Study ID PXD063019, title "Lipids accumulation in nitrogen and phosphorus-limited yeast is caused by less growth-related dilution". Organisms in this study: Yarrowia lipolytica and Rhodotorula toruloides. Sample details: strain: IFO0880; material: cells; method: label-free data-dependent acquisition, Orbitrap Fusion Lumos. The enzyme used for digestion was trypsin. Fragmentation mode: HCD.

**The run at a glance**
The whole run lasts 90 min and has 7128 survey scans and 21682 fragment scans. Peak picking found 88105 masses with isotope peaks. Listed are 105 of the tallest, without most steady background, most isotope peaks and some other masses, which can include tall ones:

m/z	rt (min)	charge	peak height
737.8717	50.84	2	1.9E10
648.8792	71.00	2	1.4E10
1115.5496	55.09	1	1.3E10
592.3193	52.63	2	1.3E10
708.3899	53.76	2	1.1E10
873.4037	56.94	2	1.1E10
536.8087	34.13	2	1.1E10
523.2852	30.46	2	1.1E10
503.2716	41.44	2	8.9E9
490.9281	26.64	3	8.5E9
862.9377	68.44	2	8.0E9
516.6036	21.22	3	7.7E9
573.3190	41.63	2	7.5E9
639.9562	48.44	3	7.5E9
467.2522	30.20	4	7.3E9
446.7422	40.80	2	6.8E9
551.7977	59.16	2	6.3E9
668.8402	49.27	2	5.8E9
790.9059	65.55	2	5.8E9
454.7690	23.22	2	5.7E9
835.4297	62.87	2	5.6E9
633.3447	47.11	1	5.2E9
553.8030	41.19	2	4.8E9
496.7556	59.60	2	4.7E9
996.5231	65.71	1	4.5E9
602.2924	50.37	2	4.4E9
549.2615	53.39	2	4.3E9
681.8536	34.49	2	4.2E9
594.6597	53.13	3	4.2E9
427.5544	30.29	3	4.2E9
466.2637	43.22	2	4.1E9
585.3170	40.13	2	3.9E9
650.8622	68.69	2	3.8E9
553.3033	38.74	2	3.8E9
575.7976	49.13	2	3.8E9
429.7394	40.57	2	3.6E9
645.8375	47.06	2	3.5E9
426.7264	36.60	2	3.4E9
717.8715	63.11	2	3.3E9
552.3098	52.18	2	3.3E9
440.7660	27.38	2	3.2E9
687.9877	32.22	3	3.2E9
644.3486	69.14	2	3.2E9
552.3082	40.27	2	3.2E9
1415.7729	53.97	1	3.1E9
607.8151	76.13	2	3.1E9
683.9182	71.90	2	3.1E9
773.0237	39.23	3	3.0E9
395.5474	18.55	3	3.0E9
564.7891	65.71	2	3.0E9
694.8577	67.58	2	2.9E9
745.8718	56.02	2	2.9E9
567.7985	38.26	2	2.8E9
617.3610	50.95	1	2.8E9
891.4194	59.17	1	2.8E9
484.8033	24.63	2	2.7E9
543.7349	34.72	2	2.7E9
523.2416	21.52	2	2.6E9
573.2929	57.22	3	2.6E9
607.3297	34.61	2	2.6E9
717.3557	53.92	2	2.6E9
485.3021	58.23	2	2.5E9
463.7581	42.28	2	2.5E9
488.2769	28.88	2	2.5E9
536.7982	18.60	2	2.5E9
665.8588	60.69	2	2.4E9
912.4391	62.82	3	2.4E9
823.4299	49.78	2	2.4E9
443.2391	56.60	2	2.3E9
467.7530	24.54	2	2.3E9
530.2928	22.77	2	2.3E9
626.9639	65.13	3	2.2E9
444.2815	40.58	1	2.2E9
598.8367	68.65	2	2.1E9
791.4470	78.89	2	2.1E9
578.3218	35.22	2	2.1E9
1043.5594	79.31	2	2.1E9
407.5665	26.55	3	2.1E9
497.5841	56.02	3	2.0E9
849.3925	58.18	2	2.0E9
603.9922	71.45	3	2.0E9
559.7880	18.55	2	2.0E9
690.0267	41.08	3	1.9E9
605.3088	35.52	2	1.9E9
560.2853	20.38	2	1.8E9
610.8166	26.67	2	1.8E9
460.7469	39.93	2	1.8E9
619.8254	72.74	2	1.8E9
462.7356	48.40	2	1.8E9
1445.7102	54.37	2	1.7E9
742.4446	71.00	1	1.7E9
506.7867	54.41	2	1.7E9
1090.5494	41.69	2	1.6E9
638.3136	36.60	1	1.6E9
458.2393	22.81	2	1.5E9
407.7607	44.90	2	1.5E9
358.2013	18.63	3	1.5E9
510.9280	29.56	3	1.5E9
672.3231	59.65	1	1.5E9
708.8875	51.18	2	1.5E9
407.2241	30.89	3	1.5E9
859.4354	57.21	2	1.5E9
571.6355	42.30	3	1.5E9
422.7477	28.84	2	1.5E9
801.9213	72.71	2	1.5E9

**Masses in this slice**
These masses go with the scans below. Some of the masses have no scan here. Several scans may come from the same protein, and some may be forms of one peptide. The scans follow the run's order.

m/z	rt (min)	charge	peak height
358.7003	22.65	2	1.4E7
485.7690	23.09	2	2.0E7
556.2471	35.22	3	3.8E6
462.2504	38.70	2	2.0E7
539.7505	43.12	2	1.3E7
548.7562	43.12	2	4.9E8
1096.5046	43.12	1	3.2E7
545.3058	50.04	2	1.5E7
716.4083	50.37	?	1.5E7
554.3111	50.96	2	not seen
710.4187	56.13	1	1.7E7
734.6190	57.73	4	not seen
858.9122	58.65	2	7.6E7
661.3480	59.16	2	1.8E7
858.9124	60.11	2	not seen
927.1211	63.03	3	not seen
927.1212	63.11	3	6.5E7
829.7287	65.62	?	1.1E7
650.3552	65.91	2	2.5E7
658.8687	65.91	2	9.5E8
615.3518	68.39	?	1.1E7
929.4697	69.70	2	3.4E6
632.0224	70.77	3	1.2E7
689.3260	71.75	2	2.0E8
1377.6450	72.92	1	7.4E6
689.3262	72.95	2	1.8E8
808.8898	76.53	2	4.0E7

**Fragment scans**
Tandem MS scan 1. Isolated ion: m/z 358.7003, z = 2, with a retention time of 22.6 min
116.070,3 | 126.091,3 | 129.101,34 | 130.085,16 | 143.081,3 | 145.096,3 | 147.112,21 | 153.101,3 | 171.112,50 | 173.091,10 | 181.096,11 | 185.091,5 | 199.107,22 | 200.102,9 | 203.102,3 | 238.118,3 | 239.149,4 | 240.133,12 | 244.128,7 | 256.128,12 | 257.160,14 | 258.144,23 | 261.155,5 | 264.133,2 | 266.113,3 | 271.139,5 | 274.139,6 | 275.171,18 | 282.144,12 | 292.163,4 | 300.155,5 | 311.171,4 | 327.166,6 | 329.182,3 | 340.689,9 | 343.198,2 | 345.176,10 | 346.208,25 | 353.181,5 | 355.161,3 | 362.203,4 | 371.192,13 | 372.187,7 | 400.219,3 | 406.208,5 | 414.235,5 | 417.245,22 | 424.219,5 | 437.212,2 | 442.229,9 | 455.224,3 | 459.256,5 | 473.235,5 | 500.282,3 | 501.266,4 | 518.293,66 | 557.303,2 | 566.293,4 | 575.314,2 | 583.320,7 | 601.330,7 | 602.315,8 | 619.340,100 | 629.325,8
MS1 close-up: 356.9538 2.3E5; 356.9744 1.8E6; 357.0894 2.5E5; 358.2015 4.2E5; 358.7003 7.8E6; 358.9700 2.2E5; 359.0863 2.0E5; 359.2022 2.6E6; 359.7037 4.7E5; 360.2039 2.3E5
First choice: AVEAAQK, medium
Assignments:
171.112  b2
129.101  y1-H2O
346.208  y3
258.144  y2-NH3
417.245  y4
147.112  y1
275.171  y2
130.085  y1-NH3
257.160  y2-H2O
371.192  b4
282.144  b3-H2O
442.229  b5
353.181  b4-H2O
300.155  b3
414.235  a5
271.139  int. AAQ
424.219  b5-H2O
400.219  y4-NH3
329.182  y3-NH3
153.101  b2-H2O
343.198  a4

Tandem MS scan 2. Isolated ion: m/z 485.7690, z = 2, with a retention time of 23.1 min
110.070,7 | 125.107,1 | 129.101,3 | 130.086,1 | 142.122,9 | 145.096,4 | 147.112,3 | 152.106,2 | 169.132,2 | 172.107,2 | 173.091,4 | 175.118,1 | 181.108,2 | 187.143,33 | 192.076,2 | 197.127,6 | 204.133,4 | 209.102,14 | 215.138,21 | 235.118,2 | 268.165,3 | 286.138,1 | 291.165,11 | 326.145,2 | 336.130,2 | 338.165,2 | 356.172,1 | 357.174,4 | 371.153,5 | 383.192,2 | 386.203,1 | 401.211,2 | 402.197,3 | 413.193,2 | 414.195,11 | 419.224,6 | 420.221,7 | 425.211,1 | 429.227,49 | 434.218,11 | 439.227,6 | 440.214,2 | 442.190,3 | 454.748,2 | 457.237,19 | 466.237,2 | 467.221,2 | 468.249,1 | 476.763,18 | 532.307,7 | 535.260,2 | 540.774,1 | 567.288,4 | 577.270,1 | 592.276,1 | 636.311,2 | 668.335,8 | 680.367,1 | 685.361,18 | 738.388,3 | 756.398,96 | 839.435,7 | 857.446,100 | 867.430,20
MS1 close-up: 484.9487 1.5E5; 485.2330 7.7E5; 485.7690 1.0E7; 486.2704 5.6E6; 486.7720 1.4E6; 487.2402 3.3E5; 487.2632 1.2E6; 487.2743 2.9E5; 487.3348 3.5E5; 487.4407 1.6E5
First choice: ITAH(ox)IQSGK, fairly high
Assignments:
857.446  y8
756.398  y7
429.227  y8^2
187.143  a2
215.138  b2
476.763  p-H2O^2
685.361  y6
291.165  y3
668.335  y6-NH3
420.221  y8-H2O^2
839.435  y8-H2O
110.070  immonium H
532.307  y5
197.127  b2-H2O
439.227  b4
419.224  y4
204.133  y2
145.096  int. TA-CO
173.091  int. TA
129.101  y1-H2O
738.388  y7-H2O
402.197  y4-NH3
268.165  b3-H2O
147.112  y1
401.211  y4-H2O
326.145  int. TAH(ox)
466.237  int. AH(ox)IQ
680.367  b6
386.203  int. IQSG
130.086  y1-NH3

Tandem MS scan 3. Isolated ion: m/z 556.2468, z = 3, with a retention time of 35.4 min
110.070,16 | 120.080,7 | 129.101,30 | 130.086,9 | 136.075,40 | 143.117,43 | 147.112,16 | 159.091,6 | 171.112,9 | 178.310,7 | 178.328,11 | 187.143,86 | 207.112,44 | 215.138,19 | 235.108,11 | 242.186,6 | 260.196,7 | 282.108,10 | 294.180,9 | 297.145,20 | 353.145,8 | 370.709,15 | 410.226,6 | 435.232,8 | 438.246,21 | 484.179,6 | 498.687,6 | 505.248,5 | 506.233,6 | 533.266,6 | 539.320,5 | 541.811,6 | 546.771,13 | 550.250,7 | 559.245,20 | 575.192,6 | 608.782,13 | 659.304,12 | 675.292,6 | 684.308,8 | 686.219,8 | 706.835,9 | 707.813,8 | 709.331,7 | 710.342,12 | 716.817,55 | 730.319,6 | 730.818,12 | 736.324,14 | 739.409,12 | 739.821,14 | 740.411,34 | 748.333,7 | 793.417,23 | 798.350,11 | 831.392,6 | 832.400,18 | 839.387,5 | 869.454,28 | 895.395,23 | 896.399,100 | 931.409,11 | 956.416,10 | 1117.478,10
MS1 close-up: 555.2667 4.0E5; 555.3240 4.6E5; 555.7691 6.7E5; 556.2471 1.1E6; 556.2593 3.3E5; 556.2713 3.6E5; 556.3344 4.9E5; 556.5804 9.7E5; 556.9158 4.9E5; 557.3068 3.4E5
First choice: AYDTVWGERC(triox)PGHK, fairly high
Assignments:
716.817  y12^2
207.112  a2
136.075  immonium Y
129.101  y1-H2O
438.246  y4
559.245  y9^2
147.112  y1
110.070  immonium H
736.324  b6
608.782  y10^2
659.304  y11^2
235.108  b2
931.409  y8
798.350  y13^2
1117.478  y9
130.086  y1-NH3
707.813  y12-H2O^2
550.250  b5
159.091  immonium W

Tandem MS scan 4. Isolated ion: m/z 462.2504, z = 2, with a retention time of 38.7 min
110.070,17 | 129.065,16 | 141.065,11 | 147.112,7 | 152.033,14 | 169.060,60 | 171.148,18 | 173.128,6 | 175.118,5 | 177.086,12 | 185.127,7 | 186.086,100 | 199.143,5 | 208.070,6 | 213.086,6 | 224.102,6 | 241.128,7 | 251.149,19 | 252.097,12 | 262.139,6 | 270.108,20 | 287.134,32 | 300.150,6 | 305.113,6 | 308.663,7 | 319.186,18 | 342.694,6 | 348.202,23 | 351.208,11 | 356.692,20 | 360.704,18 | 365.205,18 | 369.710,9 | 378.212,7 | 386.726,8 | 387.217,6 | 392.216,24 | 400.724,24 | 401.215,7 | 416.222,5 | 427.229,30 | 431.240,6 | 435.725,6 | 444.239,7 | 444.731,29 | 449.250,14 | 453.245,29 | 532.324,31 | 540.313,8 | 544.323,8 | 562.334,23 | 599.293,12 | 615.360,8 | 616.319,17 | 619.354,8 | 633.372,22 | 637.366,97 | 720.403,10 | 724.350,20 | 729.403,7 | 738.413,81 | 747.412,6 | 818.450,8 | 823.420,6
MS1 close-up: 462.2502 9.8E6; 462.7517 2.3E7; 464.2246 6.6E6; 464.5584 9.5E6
First choice: GQTPLHLAS, high
Assignments:
186.086  b2
637.366  y6
738.413  y7
169.060  b2-NH3
287.134  b3
532.324  int. PLHLA
427.229  y4
453.245  p-H2O^2
400.724  b8-H2O^2
348.202  int. PLH
270.108  b3-NH3
251.149  int. LH
365.205  b7-H2O^2
360.704  y7-H2O^2
319.186  y6^2
110.070  immonium H
616.319  b6-H2O
449.250  int. TPLH
177.086  y2
720.403  y7-H2O
369.710  y7^2
619.354  y6-H2O
540.313  y5
818.450  b8
308.663  b6-H2O^2
185.127  int. LA
729.403  b7-H2O
401.215  b8-NH3^2
747.412  b7

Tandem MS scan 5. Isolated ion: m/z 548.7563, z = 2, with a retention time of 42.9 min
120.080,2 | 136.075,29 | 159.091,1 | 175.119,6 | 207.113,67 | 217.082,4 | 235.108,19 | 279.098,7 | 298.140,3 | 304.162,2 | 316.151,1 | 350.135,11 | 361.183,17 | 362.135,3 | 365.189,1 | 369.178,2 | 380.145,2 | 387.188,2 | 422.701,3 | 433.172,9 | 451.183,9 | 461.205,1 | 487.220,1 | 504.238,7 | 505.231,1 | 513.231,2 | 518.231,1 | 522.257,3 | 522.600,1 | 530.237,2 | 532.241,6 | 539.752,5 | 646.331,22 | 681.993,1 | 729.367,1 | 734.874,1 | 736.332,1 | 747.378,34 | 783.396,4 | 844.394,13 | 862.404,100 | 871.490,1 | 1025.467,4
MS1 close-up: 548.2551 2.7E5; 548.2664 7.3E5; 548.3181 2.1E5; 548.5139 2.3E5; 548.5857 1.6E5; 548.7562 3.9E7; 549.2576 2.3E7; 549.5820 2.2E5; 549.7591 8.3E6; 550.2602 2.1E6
Against scan 3, the neutral mass is about 570.22 Da lighter. The peaks in common include scan 3's b2 and b6. Shifted by that mass: that scan's y8 to 361.183 (y3 here).
First choice: AYDTVWGER, high
Assignments:
862.404  y7
207.113  a2
747.378  y6
136.075  immonium Y
646.331  y5
235.108  b2
361.183  y3
844.394  y7-H2O
350.135  b3
451.183  b4
433.172  b4-H2O
279.098  int. YD
504.238  y8-H2O^2
532.241  b5-H2O
175.119  y1
539.752  p-H2O^2
217.082  int. DT
1025.467  y8
298.140  int. DTV-H2O
422.701  y7-H2O^2
362.135  int. YDT-H2O
530.237  y4-NH3
380.145  int. YDT
304.162  y2
736.332  b6
729.367  y6-H2O
159.091  immonium W
316.151  int. DTV
365.189  y6-H2O^2

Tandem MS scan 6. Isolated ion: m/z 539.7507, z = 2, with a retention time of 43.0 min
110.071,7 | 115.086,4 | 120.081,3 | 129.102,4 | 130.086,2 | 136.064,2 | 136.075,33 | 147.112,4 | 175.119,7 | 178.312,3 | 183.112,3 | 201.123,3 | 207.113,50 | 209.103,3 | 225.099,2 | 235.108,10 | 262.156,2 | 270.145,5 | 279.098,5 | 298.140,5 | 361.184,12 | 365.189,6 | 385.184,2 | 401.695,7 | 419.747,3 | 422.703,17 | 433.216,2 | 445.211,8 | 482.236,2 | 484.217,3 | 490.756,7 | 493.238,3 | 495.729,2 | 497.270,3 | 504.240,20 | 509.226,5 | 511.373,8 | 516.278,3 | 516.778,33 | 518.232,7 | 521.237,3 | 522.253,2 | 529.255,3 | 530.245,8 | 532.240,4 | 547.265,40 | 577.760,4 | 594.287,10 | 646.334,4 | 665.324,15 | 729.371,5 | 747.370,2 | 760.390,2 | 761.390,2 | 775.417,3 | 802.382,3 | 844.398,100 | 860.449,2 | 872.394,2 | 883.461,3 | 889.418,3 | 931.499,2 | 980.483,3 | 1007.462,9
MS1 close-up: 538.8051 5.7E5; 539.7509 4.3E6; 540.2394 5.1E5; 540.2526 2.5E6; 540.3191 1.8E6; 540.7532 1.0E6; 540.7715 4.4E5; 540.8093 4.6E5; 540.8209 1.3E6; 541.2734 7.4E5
Against scan 5, this peptide measures about 18.01 Da lighter. Shared peaks include scan 5's b2, y1, y3 and y5. Moved by the same mass: that scan's y6 to 729.371, y7 to 844.398, y8 to 1007.462.
First choice: AYDT(-h2o)VWGER, fairly high; alternatively AYD(-h2o)TVWGER, very low
Same sequence; the site is what is uncertain.
Assignments, taking the likeliest candidate:
844.398  y7
207.113  a2
547.265  y4
136.075  immonium Y
504.240  y8^2
422.703  y7^2
361.184  y3
235.108  b2
1007.462  y8
175.119  y1
365.189  y6^2
298.140  int. DT(-h2o)V
279.098  int. YD
729.371  y6
646.334  y5
532.240  b5
183.112  int. T(-h2o)V
484.217  int. DT(-h2o)VW
529.255  y4-H2O

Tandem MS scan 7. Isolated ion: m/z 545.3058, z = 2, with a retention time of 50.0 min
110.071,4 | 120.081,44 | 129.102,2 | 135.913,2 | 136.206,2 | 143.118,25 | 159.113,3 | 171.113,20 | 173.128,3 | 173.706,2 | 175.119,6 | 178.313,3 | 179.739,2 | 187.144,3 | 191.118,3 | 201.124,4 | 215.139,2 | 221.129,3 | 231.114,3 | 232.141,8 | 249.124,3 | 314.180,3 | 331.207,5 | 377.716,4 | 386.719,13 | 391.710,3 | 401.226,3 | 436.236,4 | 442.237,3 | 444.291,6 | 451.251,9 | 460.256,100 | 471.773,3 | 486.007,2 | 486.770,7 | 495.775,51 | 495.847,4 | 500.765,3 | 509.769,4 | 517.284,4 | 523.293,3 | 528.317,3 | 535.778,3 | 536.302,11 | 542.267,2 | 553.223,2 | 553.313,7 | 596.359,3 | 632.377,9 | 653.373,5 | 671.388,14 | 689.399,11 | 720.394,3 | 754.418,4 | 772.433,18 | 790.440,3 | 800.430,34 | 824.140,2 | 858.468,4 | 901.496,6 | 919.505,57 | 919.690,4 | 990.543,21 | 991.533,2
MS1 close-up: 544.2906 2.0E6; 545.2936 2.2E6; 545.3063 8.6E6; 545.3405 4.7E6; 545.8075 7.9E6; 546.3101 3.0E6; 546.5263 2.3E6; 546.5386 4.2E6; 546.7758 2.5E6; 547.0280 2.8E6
First choice: VAFT(-h2o)GSTLVGR, very low; alternatively VAFTGS(-h2o)TLVGR, very low; alternatively VAFTGST(-h2o)LVGR, very low
Same sequence; the site is what is uncertain.
Assignments, taking the likeliest candidate:
460.256  y9^2
919.505  y9
495.775  y10^2
120.081  immonium F
143.118  a2
990.543  y10
171.113  b2
772.433  y8
671.388  y7-H2O
386.719  y8^2
689.399  y7
536.302  p-H2O^2
632.377  y6
451.251  y9-H2O^2
232.141  y2
486.770  y10-H2O^2
444.291  y4
175.119  y1
901.496  y9-H2O
331.207  y3
377.716  y8-H2O^2
858.468  b9
754.418  y8-H2O
314.180  y3-NH3
528.317  y5-NH3
401.226  b4
187.144  int. TL-CO
231.114  int. FT(-h2o)
215.139  int. TL

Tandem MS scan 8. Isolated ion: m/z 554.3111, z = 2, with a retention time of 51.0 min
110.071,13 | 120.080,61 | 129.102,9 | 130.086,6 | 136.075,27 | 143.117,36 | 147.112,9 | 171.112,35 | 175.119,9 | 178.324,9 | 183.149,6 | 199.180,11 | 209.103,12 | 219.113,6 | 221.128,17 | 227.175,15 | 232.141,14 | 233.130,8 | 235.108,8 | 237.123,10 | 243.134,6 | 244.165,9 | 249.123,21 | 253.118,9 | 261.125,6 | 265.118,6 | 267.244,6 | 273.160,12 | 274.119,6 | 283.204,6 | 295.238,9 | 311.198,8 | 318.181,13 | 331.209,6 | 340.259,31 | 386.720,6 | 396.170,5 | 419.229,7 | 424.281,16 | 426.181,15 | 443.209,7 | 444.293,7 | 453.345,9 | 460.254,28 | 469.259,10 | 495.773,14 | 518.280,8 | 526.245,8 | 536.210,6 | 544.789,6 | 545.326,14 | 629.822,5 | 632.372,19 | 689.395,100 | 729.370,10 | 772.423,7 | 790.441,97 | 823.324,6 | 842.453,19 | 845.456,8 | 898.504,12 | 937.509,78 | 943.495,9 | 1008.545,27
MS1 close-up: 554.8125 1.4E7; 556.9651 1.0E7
First choice: VAFTGSTLVGR, high
Assignments:
689.395  y7
790.441  y8
937.509  y9
120.080  immonium F
143.117  a2
171.112  b2
460.254  y9-H2O^2
1008.545  y10
249.123  int. FT
632.372  y6
221.128  int. FT-CO
232.141  y2
495.773  y10-H2O^2
318.181  b3
469.259  y9^2
175.119  y1
419.229  b4
444.293  y4
772.423  y8-H2O
331.209  y3
219.113  int. AF
386.720  y8-H2O^2

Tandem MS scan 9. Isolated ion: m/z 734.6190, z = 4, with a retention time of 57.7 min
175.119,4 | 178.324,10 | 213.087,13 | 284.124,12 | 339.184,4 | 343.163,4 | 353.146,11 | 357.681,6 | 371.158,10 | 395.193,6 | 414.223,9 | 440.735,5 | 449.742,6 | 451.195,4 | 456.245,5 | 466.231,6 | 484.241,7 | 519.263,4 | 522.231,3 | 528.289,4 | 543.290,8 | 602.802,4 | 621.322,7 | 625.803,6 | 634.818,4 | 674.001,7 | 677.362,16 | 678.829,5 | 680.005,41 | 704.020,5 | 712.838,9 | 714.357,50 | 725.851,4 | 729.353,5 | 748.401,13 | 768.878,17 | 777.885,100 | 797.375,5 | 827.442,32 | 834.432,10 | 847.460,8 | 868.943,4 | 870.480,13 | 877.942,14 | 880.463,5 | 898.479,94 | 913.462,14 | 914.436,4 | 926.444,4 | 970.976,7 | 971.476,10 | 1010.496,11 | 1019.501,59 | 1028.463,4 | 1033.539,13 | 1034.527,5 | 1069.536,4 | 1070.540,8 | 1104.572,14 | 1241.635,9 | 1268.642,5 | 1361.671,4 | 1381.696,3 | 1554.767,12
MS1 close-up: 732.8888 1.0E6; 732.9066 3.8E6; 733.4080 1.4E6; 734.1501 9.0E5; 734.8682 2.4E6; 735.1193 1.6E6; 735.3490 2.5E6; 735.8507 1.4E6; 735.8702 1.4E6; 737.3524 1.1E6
First choice: RAGVGSGELAPDASLPTDHAGEVAPEYIR, high
Assignments:
777.885  y14^2
898.479  b10
1019.501  y19^2
714.357  b8
680.005  y19^3
827.442  b9
768.878  y14-H2O^2
677.362  y5
913.462  y17^2
877.942  y16^2
1104.572  y10
870.480  a10
1033.539  y9
748.401  y6
213.087  int. PD
284.124  int. APD
1554.767  y14
1010.496  y19-H2O^2
971.476  b21-H2O^2
371.158  int. PDAS
834.432  y15^2
1241.635  y11
414.223  b9^2
847.460  y7
970.976  y18^2
484.241  int. PDASL
621.322  y11^2
449.742  b10^2
625.803  b14-H2O^2
357.681  b8^2
678.829  y12^2
729.353  y13^2
1268.642  b14
440.735  b10-H2O^2
880.463  b10-H2O
175.119  y1
868.943  y16-H2O^2
451.195  int. PTDH
528.289  b6
634.818  b14^2
339.184  y5^2
1381.696  b15
522.231  int. PTDHA

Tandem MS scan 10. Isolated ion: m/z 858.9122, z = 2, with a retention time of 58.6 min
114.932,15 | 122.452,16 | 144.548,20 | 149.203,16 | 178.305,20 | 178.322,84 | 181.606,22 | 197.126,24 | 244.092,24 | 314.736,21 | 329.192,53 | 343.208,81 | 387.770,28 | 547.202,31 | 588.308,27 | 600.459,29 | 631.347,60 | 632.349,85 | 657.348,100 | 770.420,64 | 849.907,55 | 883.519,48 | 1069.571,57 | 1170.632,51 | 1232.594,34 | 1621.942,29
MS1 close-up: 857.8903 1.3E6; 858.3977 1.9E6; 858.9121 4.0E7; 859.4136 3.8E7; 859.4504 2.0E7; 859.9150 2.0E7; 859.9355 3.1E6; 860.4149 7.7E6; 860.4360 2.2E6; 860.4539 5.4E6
First choice: STDQDTGELIWQPAR, fairly high
Assignments:
657.348  y5
343.208  y3
770.420  y6
1069.571  y9
849.907  p-H2O^2
1170.632  y10
883.519  y7
547.202  b5
244.092  int. DQ

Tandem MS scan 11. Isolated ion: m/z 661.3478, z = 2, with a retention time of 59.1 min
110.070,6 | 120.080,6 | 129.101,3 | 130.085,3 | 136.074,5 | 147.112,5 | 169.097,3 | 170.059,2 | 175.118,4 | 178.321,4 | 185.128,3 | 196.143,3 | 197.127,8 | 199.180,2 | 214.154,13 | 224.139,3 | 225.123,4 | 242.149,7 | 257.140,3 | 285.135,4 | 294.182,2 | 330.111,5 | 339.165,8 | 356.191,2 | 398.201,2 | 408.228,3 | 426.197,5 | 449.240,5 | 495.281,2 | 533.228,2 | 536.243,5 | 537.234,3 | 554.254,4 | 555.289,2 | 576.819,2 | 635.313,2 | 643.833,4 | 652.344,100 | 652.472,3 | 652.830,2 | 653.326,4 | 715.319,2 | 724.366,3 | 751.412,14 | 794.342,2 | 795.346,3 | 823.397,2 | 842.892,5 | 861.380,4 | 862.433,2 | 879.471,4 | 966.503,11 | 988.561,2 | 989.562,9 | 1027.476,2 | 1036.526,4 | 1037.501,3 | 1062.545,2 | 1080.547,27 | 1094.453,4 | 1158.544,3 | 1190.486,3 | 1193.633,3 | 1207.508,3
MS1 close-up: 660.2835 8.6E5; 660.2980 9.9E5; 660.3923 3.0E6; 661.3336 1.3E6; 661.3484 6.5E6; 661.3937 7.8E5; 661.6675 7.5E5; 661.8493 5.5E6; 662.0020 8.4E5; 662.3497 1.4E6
First choice: QLNSQVPFGGFK, high
Assignments:
652.344  y6
1080.547  y10
751.412  y7
214.154  a2
966.503  y9
339.165  b3-NH3
197.127  int. VP
242.149  b2
120.080  immonium F
426.197  b4-NH3
147.112  y1
653.326  b6-NH3
225.123  b2-NH3
554.254  b5-NH3
879.471  y8
129.101  y1-H2O
1158.544  b11-NH3
224.139  b2-H2O
408.228  y4
1193.633  y11
130.085  y1-NH3
862.433  y8-NH3
635.313  y6-NH3
1062.545  y10-H2O
294.182  y2
555.289  y5
356.191  b3
652.830  p-NH3^2

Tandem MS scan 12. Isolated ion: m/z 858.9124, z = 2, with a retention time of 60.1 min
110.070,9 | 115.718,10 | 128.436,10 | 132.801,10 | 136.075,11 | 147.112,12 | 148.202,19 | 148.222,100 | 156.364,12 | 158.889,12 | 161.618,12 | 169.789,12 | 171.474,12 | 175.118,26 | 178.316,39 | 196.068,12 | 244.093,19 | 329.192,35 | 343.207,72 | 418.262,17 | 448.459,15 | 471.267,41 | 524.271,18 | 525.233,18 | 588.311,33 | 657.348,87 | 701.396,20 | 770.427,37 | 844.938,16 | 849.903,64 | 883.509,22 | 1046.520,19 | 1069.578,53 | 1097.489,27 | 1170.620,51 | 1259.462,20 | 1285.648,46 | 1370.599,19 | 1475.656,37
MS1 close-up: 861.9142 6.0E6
Same precursor as scan 10, but 2 min later. Shared peaks include scan 10's y3, y5, y6, y7, y9 and y10.
First choice: STDQDTGELIWQPAR, high
Assignments:
657.348  y5
343.207  y3
849.903  p-H2O^2
1069.578  y9
1170.620  y10
1285.648  y11
471.267  y4
770.427  y6
175.118  y1
883.509  y7
244.093  int. DQ

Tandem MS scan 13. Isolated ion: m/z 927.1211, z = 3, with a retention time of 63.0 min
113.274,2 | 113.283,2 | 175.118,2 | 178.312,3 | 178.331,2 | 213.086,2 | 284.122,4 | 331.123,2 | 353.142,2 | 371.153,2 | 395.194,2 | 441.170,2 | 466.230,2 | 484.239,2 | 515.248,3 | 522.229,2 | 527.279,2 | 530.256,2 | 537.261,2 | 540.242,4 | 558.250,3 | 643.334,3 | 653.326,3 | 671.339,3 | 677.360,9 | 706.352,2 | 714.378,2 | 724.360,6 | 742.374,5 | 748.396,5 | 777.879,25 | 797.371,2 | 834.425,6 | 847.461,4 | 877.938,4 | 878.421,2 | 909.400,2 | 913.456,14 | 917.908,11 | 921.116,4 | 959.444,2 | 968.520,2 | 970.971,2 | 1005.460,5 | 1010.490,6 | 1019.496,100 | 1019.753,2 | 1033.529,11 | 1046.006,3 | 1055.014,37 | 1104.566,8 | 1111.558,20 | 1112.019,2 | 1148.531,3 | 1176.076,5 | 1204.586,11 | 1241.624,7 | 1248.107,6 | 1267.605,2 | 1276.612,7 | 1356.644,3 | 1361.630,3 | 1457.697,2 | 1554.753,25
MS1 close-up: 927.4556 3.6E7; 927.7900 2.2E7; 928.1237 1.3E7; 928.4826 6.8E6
Relative to scan 9, this peptide measures about 156.11 Da lighter. Shared peaks include that scan's y11, y14, y14^2, y15^2, y16^2, y17^2, y18^2 and y19^2. Moved by the same mass: scan 9's b8 to 558.250 (b7 here), b9 to 671.339 (b8 here), b10 to 742.374 (b9 here).
First choice: AGVGSGELAPDASLPTDHAGEVAPEYIR, high
Assignments:
1019.496  y19^2
1055.014  y20^2
1554.753  y14
777.879  y14^2
1111.558  y21^2
913.456  y17^2
1204.586  y23^2
1033.529  y9
677.360  y5
1104.566  y10
1276.612  y25^2
1241.624  y11
1248.107  y24^2
724.360  b9-H2O
834.425  y15^2
1010.490  y19-H2O^2
1176.076  y22^2
748.396  y6
742.374  b9
540.242  b7-H2O
284.122  int. APD
921.116  p-H2O^3
847.461  y7
877.938  y16^2
1046.006  y20-H2O^2
653.326  b8-H2O
671.339  b8
558.250  b7
1356.644  y12
1457.697  y13
522.229  int. PTDHA
970.971  y18^2
1267.605  y25-H2O^2
213.086  int. PD
175.118  y1
530.256  a7
331.123  int. GSGE
714.378  a9
484.239  int. PDASL
371.153  int. PDAS

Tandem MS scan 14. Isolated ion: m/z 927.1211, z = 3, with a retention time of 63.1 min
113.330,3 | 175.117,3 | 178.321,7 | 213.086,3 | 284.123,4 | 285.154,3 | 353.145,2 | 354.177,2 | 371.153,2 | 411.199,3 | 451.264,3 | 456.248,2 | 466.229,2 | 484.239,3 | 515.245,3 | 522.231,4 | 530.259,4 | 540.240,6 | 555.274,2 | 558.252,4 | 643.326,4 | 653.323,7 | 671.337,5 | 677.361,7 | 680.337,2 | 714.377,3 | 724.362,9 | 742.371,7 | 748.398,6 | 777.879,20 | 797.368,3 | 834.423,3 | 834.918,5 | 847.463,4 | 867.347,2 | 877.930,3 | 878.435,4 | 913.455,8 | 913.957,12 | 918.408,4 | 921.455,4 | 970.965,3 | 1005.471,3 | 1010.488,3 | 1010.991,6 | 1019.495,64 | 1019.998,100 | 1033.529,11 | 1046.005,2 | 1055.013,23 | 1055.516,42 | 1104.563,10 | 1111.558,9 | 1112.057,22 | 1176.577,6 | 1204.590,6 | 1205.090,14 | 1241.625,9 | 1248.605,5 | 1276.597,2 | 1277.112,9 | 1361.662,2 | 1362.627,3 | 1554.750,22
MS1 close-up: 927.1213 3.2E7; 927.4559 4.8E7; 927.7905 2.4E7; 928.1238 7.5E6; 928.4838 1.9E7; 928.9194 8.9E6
Same precursor as scan 13 and at about the same time. The peaks in common include scan 13's y16^2, y17^2, y18^2, y19^2, y20^2, y21^2, y23^2 and y25^2.
First choice: AGVGSGELAPDASLPTDHAGEVAPEYIR, high
Assignments:
1019.998  y19^2 M+1
1019.495  y19^2
1055.516  y20^2 M+1
1055.013  y20^2
1112.057  y21^2 M+1
1554.750  y14
777.879  y14^2
1205.090  y23^2 M+1
913.957  y17^2 M+1
1033.529  y9
1104.563  y10
1111.558  y21^2
724.362  b9-H2O
1241.625  y11
913.455  y17^2
742.371  b9
677.361  y5
653.323  b8-H2O
748.398  y6
540.240  b7-H2O
1010.991  y19-NH3^2
1204.590  y23^2
834.918  y15^2 M+1
671.337  b8
878.435  y16^2 M+1
847.463  y7
284.123  int. APD
558.252  b7
522.231  int. PTDHA
530.259  a7
921.455  p-NH3^3
484.239  int. PDASL
175.117  y1
970.965  y18^2
1010.488  y19-H2O^2
877.930  y16^2
213.086  int. PD
834.423  y15^2
451.264  y3
411.199  b6-H2O
714.377  a9
285.154  b4
1276.597  y25^2
1046.005  y20-H2O^2
371.153  int. PDAS
354.177  b5-H2O

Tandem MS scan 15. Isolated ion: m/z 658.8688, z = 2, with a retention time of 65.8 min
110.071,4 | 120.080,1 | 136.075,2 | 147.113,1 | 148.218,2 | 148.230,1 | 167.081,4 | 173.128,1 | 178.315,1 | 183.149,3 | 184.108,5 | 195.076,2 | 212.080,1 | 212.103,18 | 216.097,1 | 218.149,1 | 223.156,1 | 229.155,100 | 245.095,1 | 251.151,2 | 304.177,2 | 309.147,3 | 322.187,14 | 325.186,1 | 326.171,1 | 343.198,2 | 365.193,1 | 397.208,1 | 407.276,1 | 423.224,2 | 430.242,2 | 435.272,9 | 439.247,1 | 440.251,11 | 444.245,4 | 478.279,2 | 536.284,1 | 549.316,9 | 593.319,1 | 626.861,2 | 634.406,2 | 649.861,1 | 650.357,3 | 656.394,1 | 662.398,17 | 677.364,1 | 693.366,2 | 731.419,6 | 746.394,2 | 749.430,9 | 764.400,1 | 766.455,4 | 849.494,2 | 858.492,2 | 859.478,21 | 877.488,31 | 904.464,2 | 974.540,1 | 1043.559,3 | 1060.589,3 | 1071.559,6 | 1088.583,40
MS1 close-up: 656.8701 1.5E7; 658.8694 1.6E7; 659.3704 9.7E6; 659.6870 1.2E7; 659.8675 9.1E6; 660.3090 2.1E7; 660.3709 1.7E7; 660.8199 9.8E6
First choice: AIHINLSQPNPI, low; alternatively AIHINLSQPNPL, low
These differ only by I and L, which have the same mass.
Assignments, taking the likeliest candidate:
229.155  y2
1088.583  b10
877.488  b8
859.478  b8-H2O
212.103  int. PN
662.398  b6
322.187  b3
440.251  y4
549.316  b5
435.272  b4
749.430  b7
1071.559  b10-NH3
731.419  b7-H2O
184.108  int. PN-CO
110.071  immonium H
1060.589  a10
650.357  p-NH3^2
251.151  int. IH
423.224  y4-NH3
849.494  a8
343.198  y3
304.177  b3-H2O
634.406  a6
430.242  b8-H2O^2
478.279  int. IHIN
536.284  b10-NH3^2
439.247  b8^2
593.319  b11^2
974.540  b9
407.276  a4
223.156  int. IH-CO
326.171  y3-NH3
216.097  int. SQ
649.861  p-H2O^2
365.193  int. HIN
325.186  y3-H2O

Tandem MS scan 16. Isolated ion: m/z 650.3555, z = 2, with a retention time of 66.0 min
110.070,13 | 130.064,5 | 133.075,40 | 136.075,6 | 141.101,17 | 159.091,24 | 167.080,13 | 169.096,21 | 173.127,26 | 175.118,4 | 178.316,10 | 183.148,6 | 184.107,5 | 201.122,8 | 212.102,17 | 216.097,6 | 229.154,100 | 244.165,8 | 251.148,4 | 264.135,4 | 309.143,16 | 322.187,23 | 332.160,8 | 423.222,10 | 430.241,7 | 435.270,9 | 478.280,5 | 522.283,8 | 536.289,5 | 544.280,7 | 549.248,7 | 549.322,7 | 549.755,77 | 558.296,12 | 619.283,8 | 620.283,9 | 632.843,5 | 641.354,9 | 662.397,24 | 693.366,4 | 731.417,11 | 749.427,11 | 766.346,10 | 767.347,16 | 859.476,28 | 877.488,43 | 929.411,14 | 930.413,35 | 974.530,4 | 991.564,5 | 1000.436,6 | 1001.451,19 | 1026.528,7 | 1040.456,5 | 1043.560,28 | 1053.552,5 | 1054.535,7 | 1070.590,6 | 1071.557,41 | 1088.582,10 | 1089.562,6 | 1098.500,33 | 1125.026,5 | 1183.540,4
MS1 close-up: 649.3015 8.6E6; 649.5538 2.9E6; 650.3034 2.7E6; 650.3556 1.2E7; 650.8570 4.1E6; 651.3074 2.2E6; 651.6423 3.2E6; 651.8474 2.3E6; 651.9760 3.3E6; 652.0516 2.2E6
First choice: AIHINLSQPN(-nh3)PI, very low; alternatively AIHINLSQPN(-nh3)PL, very low
These differ only by I and L, which have the same mass.
Assignments, taking the likeliest candidate:
229.154  y2
877.488  b8
1071.557  b10
859.476  b8-H2O
1043.560  a10
173.127  int. LS-CO
662.397  b6
322.187  b3
309.143  y3-NH3
110.070  immonium H
558.296  y10^2
749.427  b7
731.417  b7-H2O
423.222  y4
435.270  b4
641.354  p-H2O^2
201.122  int. LS
1054.535  b10-NH3
430.241  b8-H2O^2
216.097  int. SQ
1053.552  b10-H2O
536.289  b10^2
974.530  b9
251.148  int. IH

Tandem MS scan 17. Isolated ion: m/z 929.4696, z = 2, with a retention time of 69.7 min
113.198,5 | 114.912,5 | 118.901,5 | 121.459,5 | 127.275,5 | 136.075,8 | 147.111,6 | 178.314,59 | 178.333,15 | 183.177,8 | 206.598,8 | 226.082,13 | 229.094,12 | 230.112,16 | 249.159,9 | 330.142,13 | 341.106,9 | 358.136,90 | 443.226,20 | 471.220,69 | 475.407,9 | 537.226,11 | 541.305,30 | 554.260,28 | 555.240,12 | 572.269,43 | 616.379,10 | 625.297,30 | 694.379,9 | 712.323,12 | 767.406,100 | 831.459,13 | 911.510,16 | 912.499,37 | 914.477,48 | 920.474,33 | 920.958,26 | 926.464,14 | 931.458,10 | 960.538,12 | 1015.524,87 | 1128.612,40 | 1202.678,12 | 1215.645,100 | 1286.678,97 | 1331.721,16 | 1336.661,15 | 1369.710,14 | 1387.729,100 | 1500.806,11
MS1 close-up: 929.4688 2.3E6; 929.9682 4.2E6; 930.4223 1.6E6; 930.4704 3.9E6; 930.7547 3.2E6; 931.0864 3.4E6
First choice: (ac)-SNNLTASLTFPEGHSIK, low; alternatively (ac)-SNNLTASLTFPEGHSLK, low
These differ only by I and L, which have the same mass.
Assignments, taking the likeliest candidate:
767.406  y7
1387.729  y13
1215.645  y11
1286.678  y12
358.136  b3
1015.524  y9
471.220  b4
914.477  y8
572.269  b5
1128.612  y10
920.474  p-H2O^2
541.305  y5
625.297  b6-H2O
554.260  b5-H2O
920.958  p-NH3^2
443.226  a4
1369.710  y13-H2O
926.464  b9-H2O
330.142  a3
226.082  b2-H2O
229.094  int. NN
555.240  b5-NH3
712.323  b7-H2O
1500.806  y14
341.106  b3-NH3
147.111  y1

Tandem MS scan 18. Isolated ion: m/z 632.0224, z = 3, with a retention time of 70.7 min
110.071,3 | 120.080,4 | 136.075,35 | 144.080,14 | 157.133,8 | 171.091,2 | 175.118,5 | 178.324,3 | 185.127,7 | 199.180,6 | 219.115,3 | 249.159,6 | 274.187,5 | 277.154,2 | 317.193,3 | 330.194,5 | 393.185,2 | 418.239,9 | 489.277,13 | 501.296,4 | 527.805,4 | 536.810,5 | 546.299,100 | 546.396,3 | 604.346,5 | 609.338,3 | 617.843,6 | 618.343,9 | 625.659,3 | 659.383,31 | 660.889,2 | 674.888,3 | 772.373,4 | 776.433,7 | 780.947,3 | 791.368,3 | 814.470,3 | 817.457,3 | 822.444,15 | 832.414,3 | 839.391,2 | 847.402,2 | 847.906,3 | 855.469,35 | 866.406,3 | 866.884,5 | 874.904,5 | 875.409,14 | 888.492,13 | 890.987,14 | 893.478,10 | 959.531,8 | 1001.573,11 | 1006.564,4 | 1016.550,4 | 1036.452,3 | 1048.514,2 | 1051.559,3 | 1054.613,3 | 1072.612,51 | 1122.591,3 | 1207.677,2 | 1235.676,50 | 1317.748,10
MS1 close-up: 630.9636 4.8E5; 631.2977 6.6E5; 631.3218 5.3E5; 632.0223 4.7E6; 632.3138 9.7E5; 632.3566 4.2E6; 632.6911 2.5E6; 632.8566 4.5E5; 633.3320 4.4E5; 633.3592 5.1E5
First choice: IASAPHPTLLAYIGATAAR, high
Assignments:
546.299  y6
1072.612  b11
1235.676  b12
855.469  y17^2
136.075  immonium Y
659.383  y7
822.444  y8
890.987  y18^2
489.277  y5
888.492  b9
1001.573  b10
1317.748  y13
893.478  y9
418.239  y4
618.343  b12^2
157.133  a2
776.433  y15^2
185.127  b2
249.159  int. YI-CO
330.194  y7^2
536.810  b11^2
175.118  y1
501.296  b10^2
1006.564  y10
527.805  b11-H2O^2
110.071  immonium H
674.888  b13^2
609.338  b12-H2O^2
317.193  y3
393.185  int. SAPH
1207.677  a12
277.154  int. YI

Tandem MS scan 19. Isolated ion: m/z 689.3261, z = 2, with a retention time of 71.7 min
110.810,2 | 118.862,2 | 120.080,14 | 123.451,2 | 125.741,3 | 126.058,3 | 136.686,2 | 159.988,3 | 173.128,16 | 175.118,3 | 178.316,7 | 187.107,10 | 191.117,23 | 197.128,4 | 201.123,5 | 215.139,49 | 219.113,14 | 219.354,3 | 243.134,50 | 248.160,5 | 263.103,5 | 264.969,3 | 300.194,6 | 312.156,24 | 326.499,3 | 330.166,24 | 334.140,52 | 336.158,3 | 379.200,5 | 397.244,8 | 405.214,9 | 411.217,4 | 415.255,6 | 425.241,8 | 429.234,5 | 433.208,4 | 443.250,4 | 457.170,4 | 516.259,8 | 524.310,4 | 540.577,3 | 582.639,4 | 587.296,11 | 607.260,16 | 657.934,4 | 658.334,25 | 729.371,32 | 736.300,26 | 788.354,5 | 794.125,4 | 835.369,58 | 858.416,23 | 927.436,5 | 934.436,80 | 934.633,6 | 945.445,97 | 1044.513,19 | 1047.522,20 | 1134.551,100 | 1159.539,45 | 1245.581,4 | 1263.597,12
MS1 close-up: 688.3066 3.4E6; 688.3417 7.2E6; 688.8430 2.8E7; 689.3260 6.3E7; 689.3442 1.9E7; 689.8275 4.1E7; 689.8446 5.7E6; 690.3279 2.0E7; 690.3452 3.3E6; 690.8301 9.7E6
First choice: AFDVSEAAAC(nem)LR, high
Assignments:
945.445  y8
334.140  b3
1159.539  y10
729.371  y6
658.334  y5
191.117  a2
858.416  y7
1044.513  y9
120.080  immonium F
219.113  b2
587.296  y4
405.214  a4
516.259  y3
927.436  y8-H2O
433.208  b4
175.118  y1
Probably mixed in: LESIVVEC(nem)MTK (2+), giving b2 243.134, y2 248.160, b3 330.166, y3 379.200, b4 443.250, y4 607.260, y5 736.300, y6 835.369, y7 934.436, y8 1047.522, y9 1134.551, y10 1263.597

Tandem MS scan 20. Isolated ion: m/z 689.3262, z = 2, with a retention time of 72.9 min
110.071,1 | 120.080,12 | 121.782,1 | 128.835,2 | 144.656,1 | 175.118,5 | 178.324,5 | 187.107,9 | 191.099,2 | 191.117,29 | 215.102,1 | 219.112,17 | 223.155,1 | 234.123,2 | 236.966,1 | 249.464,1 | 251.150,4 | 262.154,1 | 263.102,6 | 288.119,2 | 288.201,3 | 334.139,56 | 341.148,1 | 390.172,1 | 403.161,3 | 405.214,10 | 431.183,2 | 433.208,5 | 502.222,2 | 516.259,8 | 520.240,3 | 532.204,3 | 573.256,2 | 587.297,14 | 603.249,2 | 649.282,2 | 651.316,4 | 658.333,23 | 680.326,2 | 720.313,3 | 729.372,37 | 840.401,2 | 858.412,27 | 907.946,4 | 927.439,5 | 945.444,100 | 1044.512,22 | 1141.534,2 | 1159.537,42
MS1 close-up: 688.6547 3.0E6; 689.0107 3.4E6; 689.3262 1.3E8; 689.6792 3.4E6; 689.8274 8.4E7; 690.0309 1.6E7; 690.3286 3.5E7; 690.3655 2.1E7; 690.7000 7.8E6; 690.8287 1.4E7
Same precursor as scan 19. Shared peaks include scan 19's y3, y4, y5, y6, y7, y8, y9 and y10.
First choice: AFDVSEAAAC(nem)LR, high
Assignments:
945.444  y8
334.139  b3
1159.537  y10
729.372  y6
191.117  a2
858.412  y7
658.333  y5
1044.512  y9
219.112  b2
587.297  y4
120.080  immonium F
405.214  a4
187.107  int. VS
516.259  y3
263.102  int. FD
433.208  b4
175.118  y1
927.439  y8-H2O
520.240  b5
288.201  y2
720.313  b7
680.326  p-H2O^2
649.282  b6
1141.534  y10-H2O
288.119  int. SEA
840.401  y7-H2O
215.102  int. DV

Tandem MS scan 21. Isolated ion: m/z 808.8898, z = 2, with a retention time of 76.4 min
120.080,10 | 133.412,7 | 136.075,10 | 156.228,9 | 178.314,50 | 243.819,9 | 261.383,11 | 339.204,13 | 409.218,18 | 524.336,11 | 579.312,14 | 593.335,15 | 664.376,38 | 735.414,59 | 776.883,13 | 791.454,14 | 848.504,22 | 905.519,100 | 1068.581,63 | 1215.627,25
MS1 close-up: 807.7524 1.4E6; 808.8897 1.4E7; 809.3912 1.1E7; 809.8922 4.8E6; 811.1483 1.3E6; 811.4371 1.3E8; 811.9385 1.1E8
First choice: ANDTM(ox)YGLAAAIFSR, high
Assignments:
905.519  y9
1068.581  y10
735.414  y7
664.376  y6
1215.627  y11
848.504  y8
409.218  y3
593.335  y5
120.080  immonium F
136.075  immonium Y

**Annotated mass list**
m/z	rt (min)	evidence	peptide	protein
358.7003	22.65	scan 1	AVEAAQK (uncertain)	Aldehyde dehydrogenase (A0A0K3C8W2), if the peptide is right
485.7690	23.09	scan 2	ITAH(ox)IQSGK	Aldehyde dehydrogenase (A0A0K3C8W2)
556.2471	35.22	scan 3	AYDTVWGERC(triox)PGHK	Aldehyde dehydrogenase (A0A0K3C8W2)
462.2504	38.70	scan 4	GQTPLHLAS	BY PROTMAP: gi|647398251|emb|CDR41975.1| RHTO0S06e08416g2_1 [Rhodosporidium toruloides] (A0A0K3CCC4)
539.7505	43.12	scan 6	AYDT(-h2o)VWGER (site uncertain)	Aldehyde dehydrogenase (A0A0K3C8W2)
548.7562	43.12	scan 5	AYDTVWGER	Aldehyde dehydrogenase (A0A0K3C8W2)
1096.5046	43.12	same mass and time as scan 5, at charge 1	AYDTVWGER	Aldehyde dehydrogenase (A0A0K3C8W2)
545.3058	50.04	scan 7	VAFT(-h2o)GSTLVGR (only a guess)	Aldehyde dehydrogenase (A0A0K3C8W2), if the peptide is right
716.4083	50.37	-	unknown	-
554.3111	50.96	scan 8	VAFTGSTLVGR	Aldehyde dehydrogenase (A0A0K3C8W2)
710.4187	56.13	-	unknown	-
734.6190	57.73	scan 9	RAGVGSGELAPDASLPTDHAGEVAPEYIR	BY PROTMAP: gi|647398251|emb|CDR41975.1| RHTO0S06e08416g2_1 [Rhodosporidium toruloides] (A0A0K3CCC4)
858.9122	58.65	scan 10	STDQDTGELIWQPAR	BY PROTMAP: gi|647398251|emb|CDR41975.1| RHTO0S06e08416g2_1 [Rhodosporidium toruloides] (A0A0K3CCC4)
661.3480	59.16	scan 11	QLNSQVPFGGFK	Aldehyde dehydrogenase (A0A0K3C8W2)
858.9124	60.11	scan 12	STDQDTGELIWQPAR	BY PROTMAP: gi|647398251|emb|CDR41975.1| RHTO0S06e08416g2_1 [Rhodosporidium toruloides] (A0A0K3CCC4)
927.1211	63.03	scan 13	AGVGSGELAPDASLPTDHAGEVAPEYIR	BY PROTMAP: gi|647398251|emb|CDR41975.1| RHTO0S06e08416g2_1 [Rhodosporidium toruloides] (A0A0K3CCC4)
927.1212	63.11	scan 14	AGVGSGELAPDASLPTDHAGEVAPEYIR	BY PROTMAP: gi|647398251|emb|CDR41975.1| RHTO0S06e08416g2_1 [Rhodosporidium toruloides] (A0A0K3CCC4)
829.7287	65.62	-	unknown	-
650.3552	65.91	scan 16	AIHINLSQPN(-nh3)PI (only a guess)	Aldehyde dehydrogenase (A0A0K3C8W2), if the peptide is right
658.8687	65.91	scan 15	AIHINLSQPNPI (I or L uncertain)	Aldehyde dehydrogenase (A0A0K3C8W2)
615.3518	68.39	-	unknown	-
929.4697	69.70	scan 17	(ac)-SNNLTASLTFPEGHSIK (I or L uncertain)	Aldehyde dehydrogenase (A0A0K3C8W2)
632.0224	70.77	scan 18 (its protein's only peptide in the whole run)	IASAPHPTLLAYIGATAAR	Amine oxidase domain-containing protein (A0A0K3CMU5) (rests on one peptide)
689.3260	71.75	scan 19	AFDVSEAAAC(nem)LR	Aldehyde dehydrogenase (A0A0K3C8W2)
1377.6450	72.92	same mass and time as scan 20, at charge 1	AFDVSEAAAC(nem)LR	Aldehyde dehydrogenase (A0A0K3C8W2)
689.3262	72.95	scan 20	AFDVSEAAAC(nem)LR	Aldehyde dehydrogenase (A0A0K3C8W2)
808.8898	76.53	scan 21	ANDTM(ox)YGLAAAIFSR	Aldehyde dehydrogenase (A0A0K3C8W2)

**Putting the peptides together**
- Scans 2, 3, 5, 6, 8, 11, 15, 17, 19, 20 and 21: 9 peptides of Aldehyde dehydrogenase (FGENESH: predicted gene_2.122, A0A0K3C8W2). These scans cover residues 2-18, 73-86, 122-133, 243-253, 355-363, 422-436, 460-471 and 492-503 of its 503 residues. Scans 1, 7 and 16 may belong here too.
- Scans 4, 9, 10, 12, 13 and 14: 4 peptides of BY PROTMAP: gi|647398251|emb|CDR41975.1| RHTO0S06e08416g2_1 [Rhodosporidium toruloides] (FGENESH: predicted gene_3.517, A0A0K3CCC4). These scans cover residues 134-142, 1068-1096 and 1185-1199 of its 1237 residues.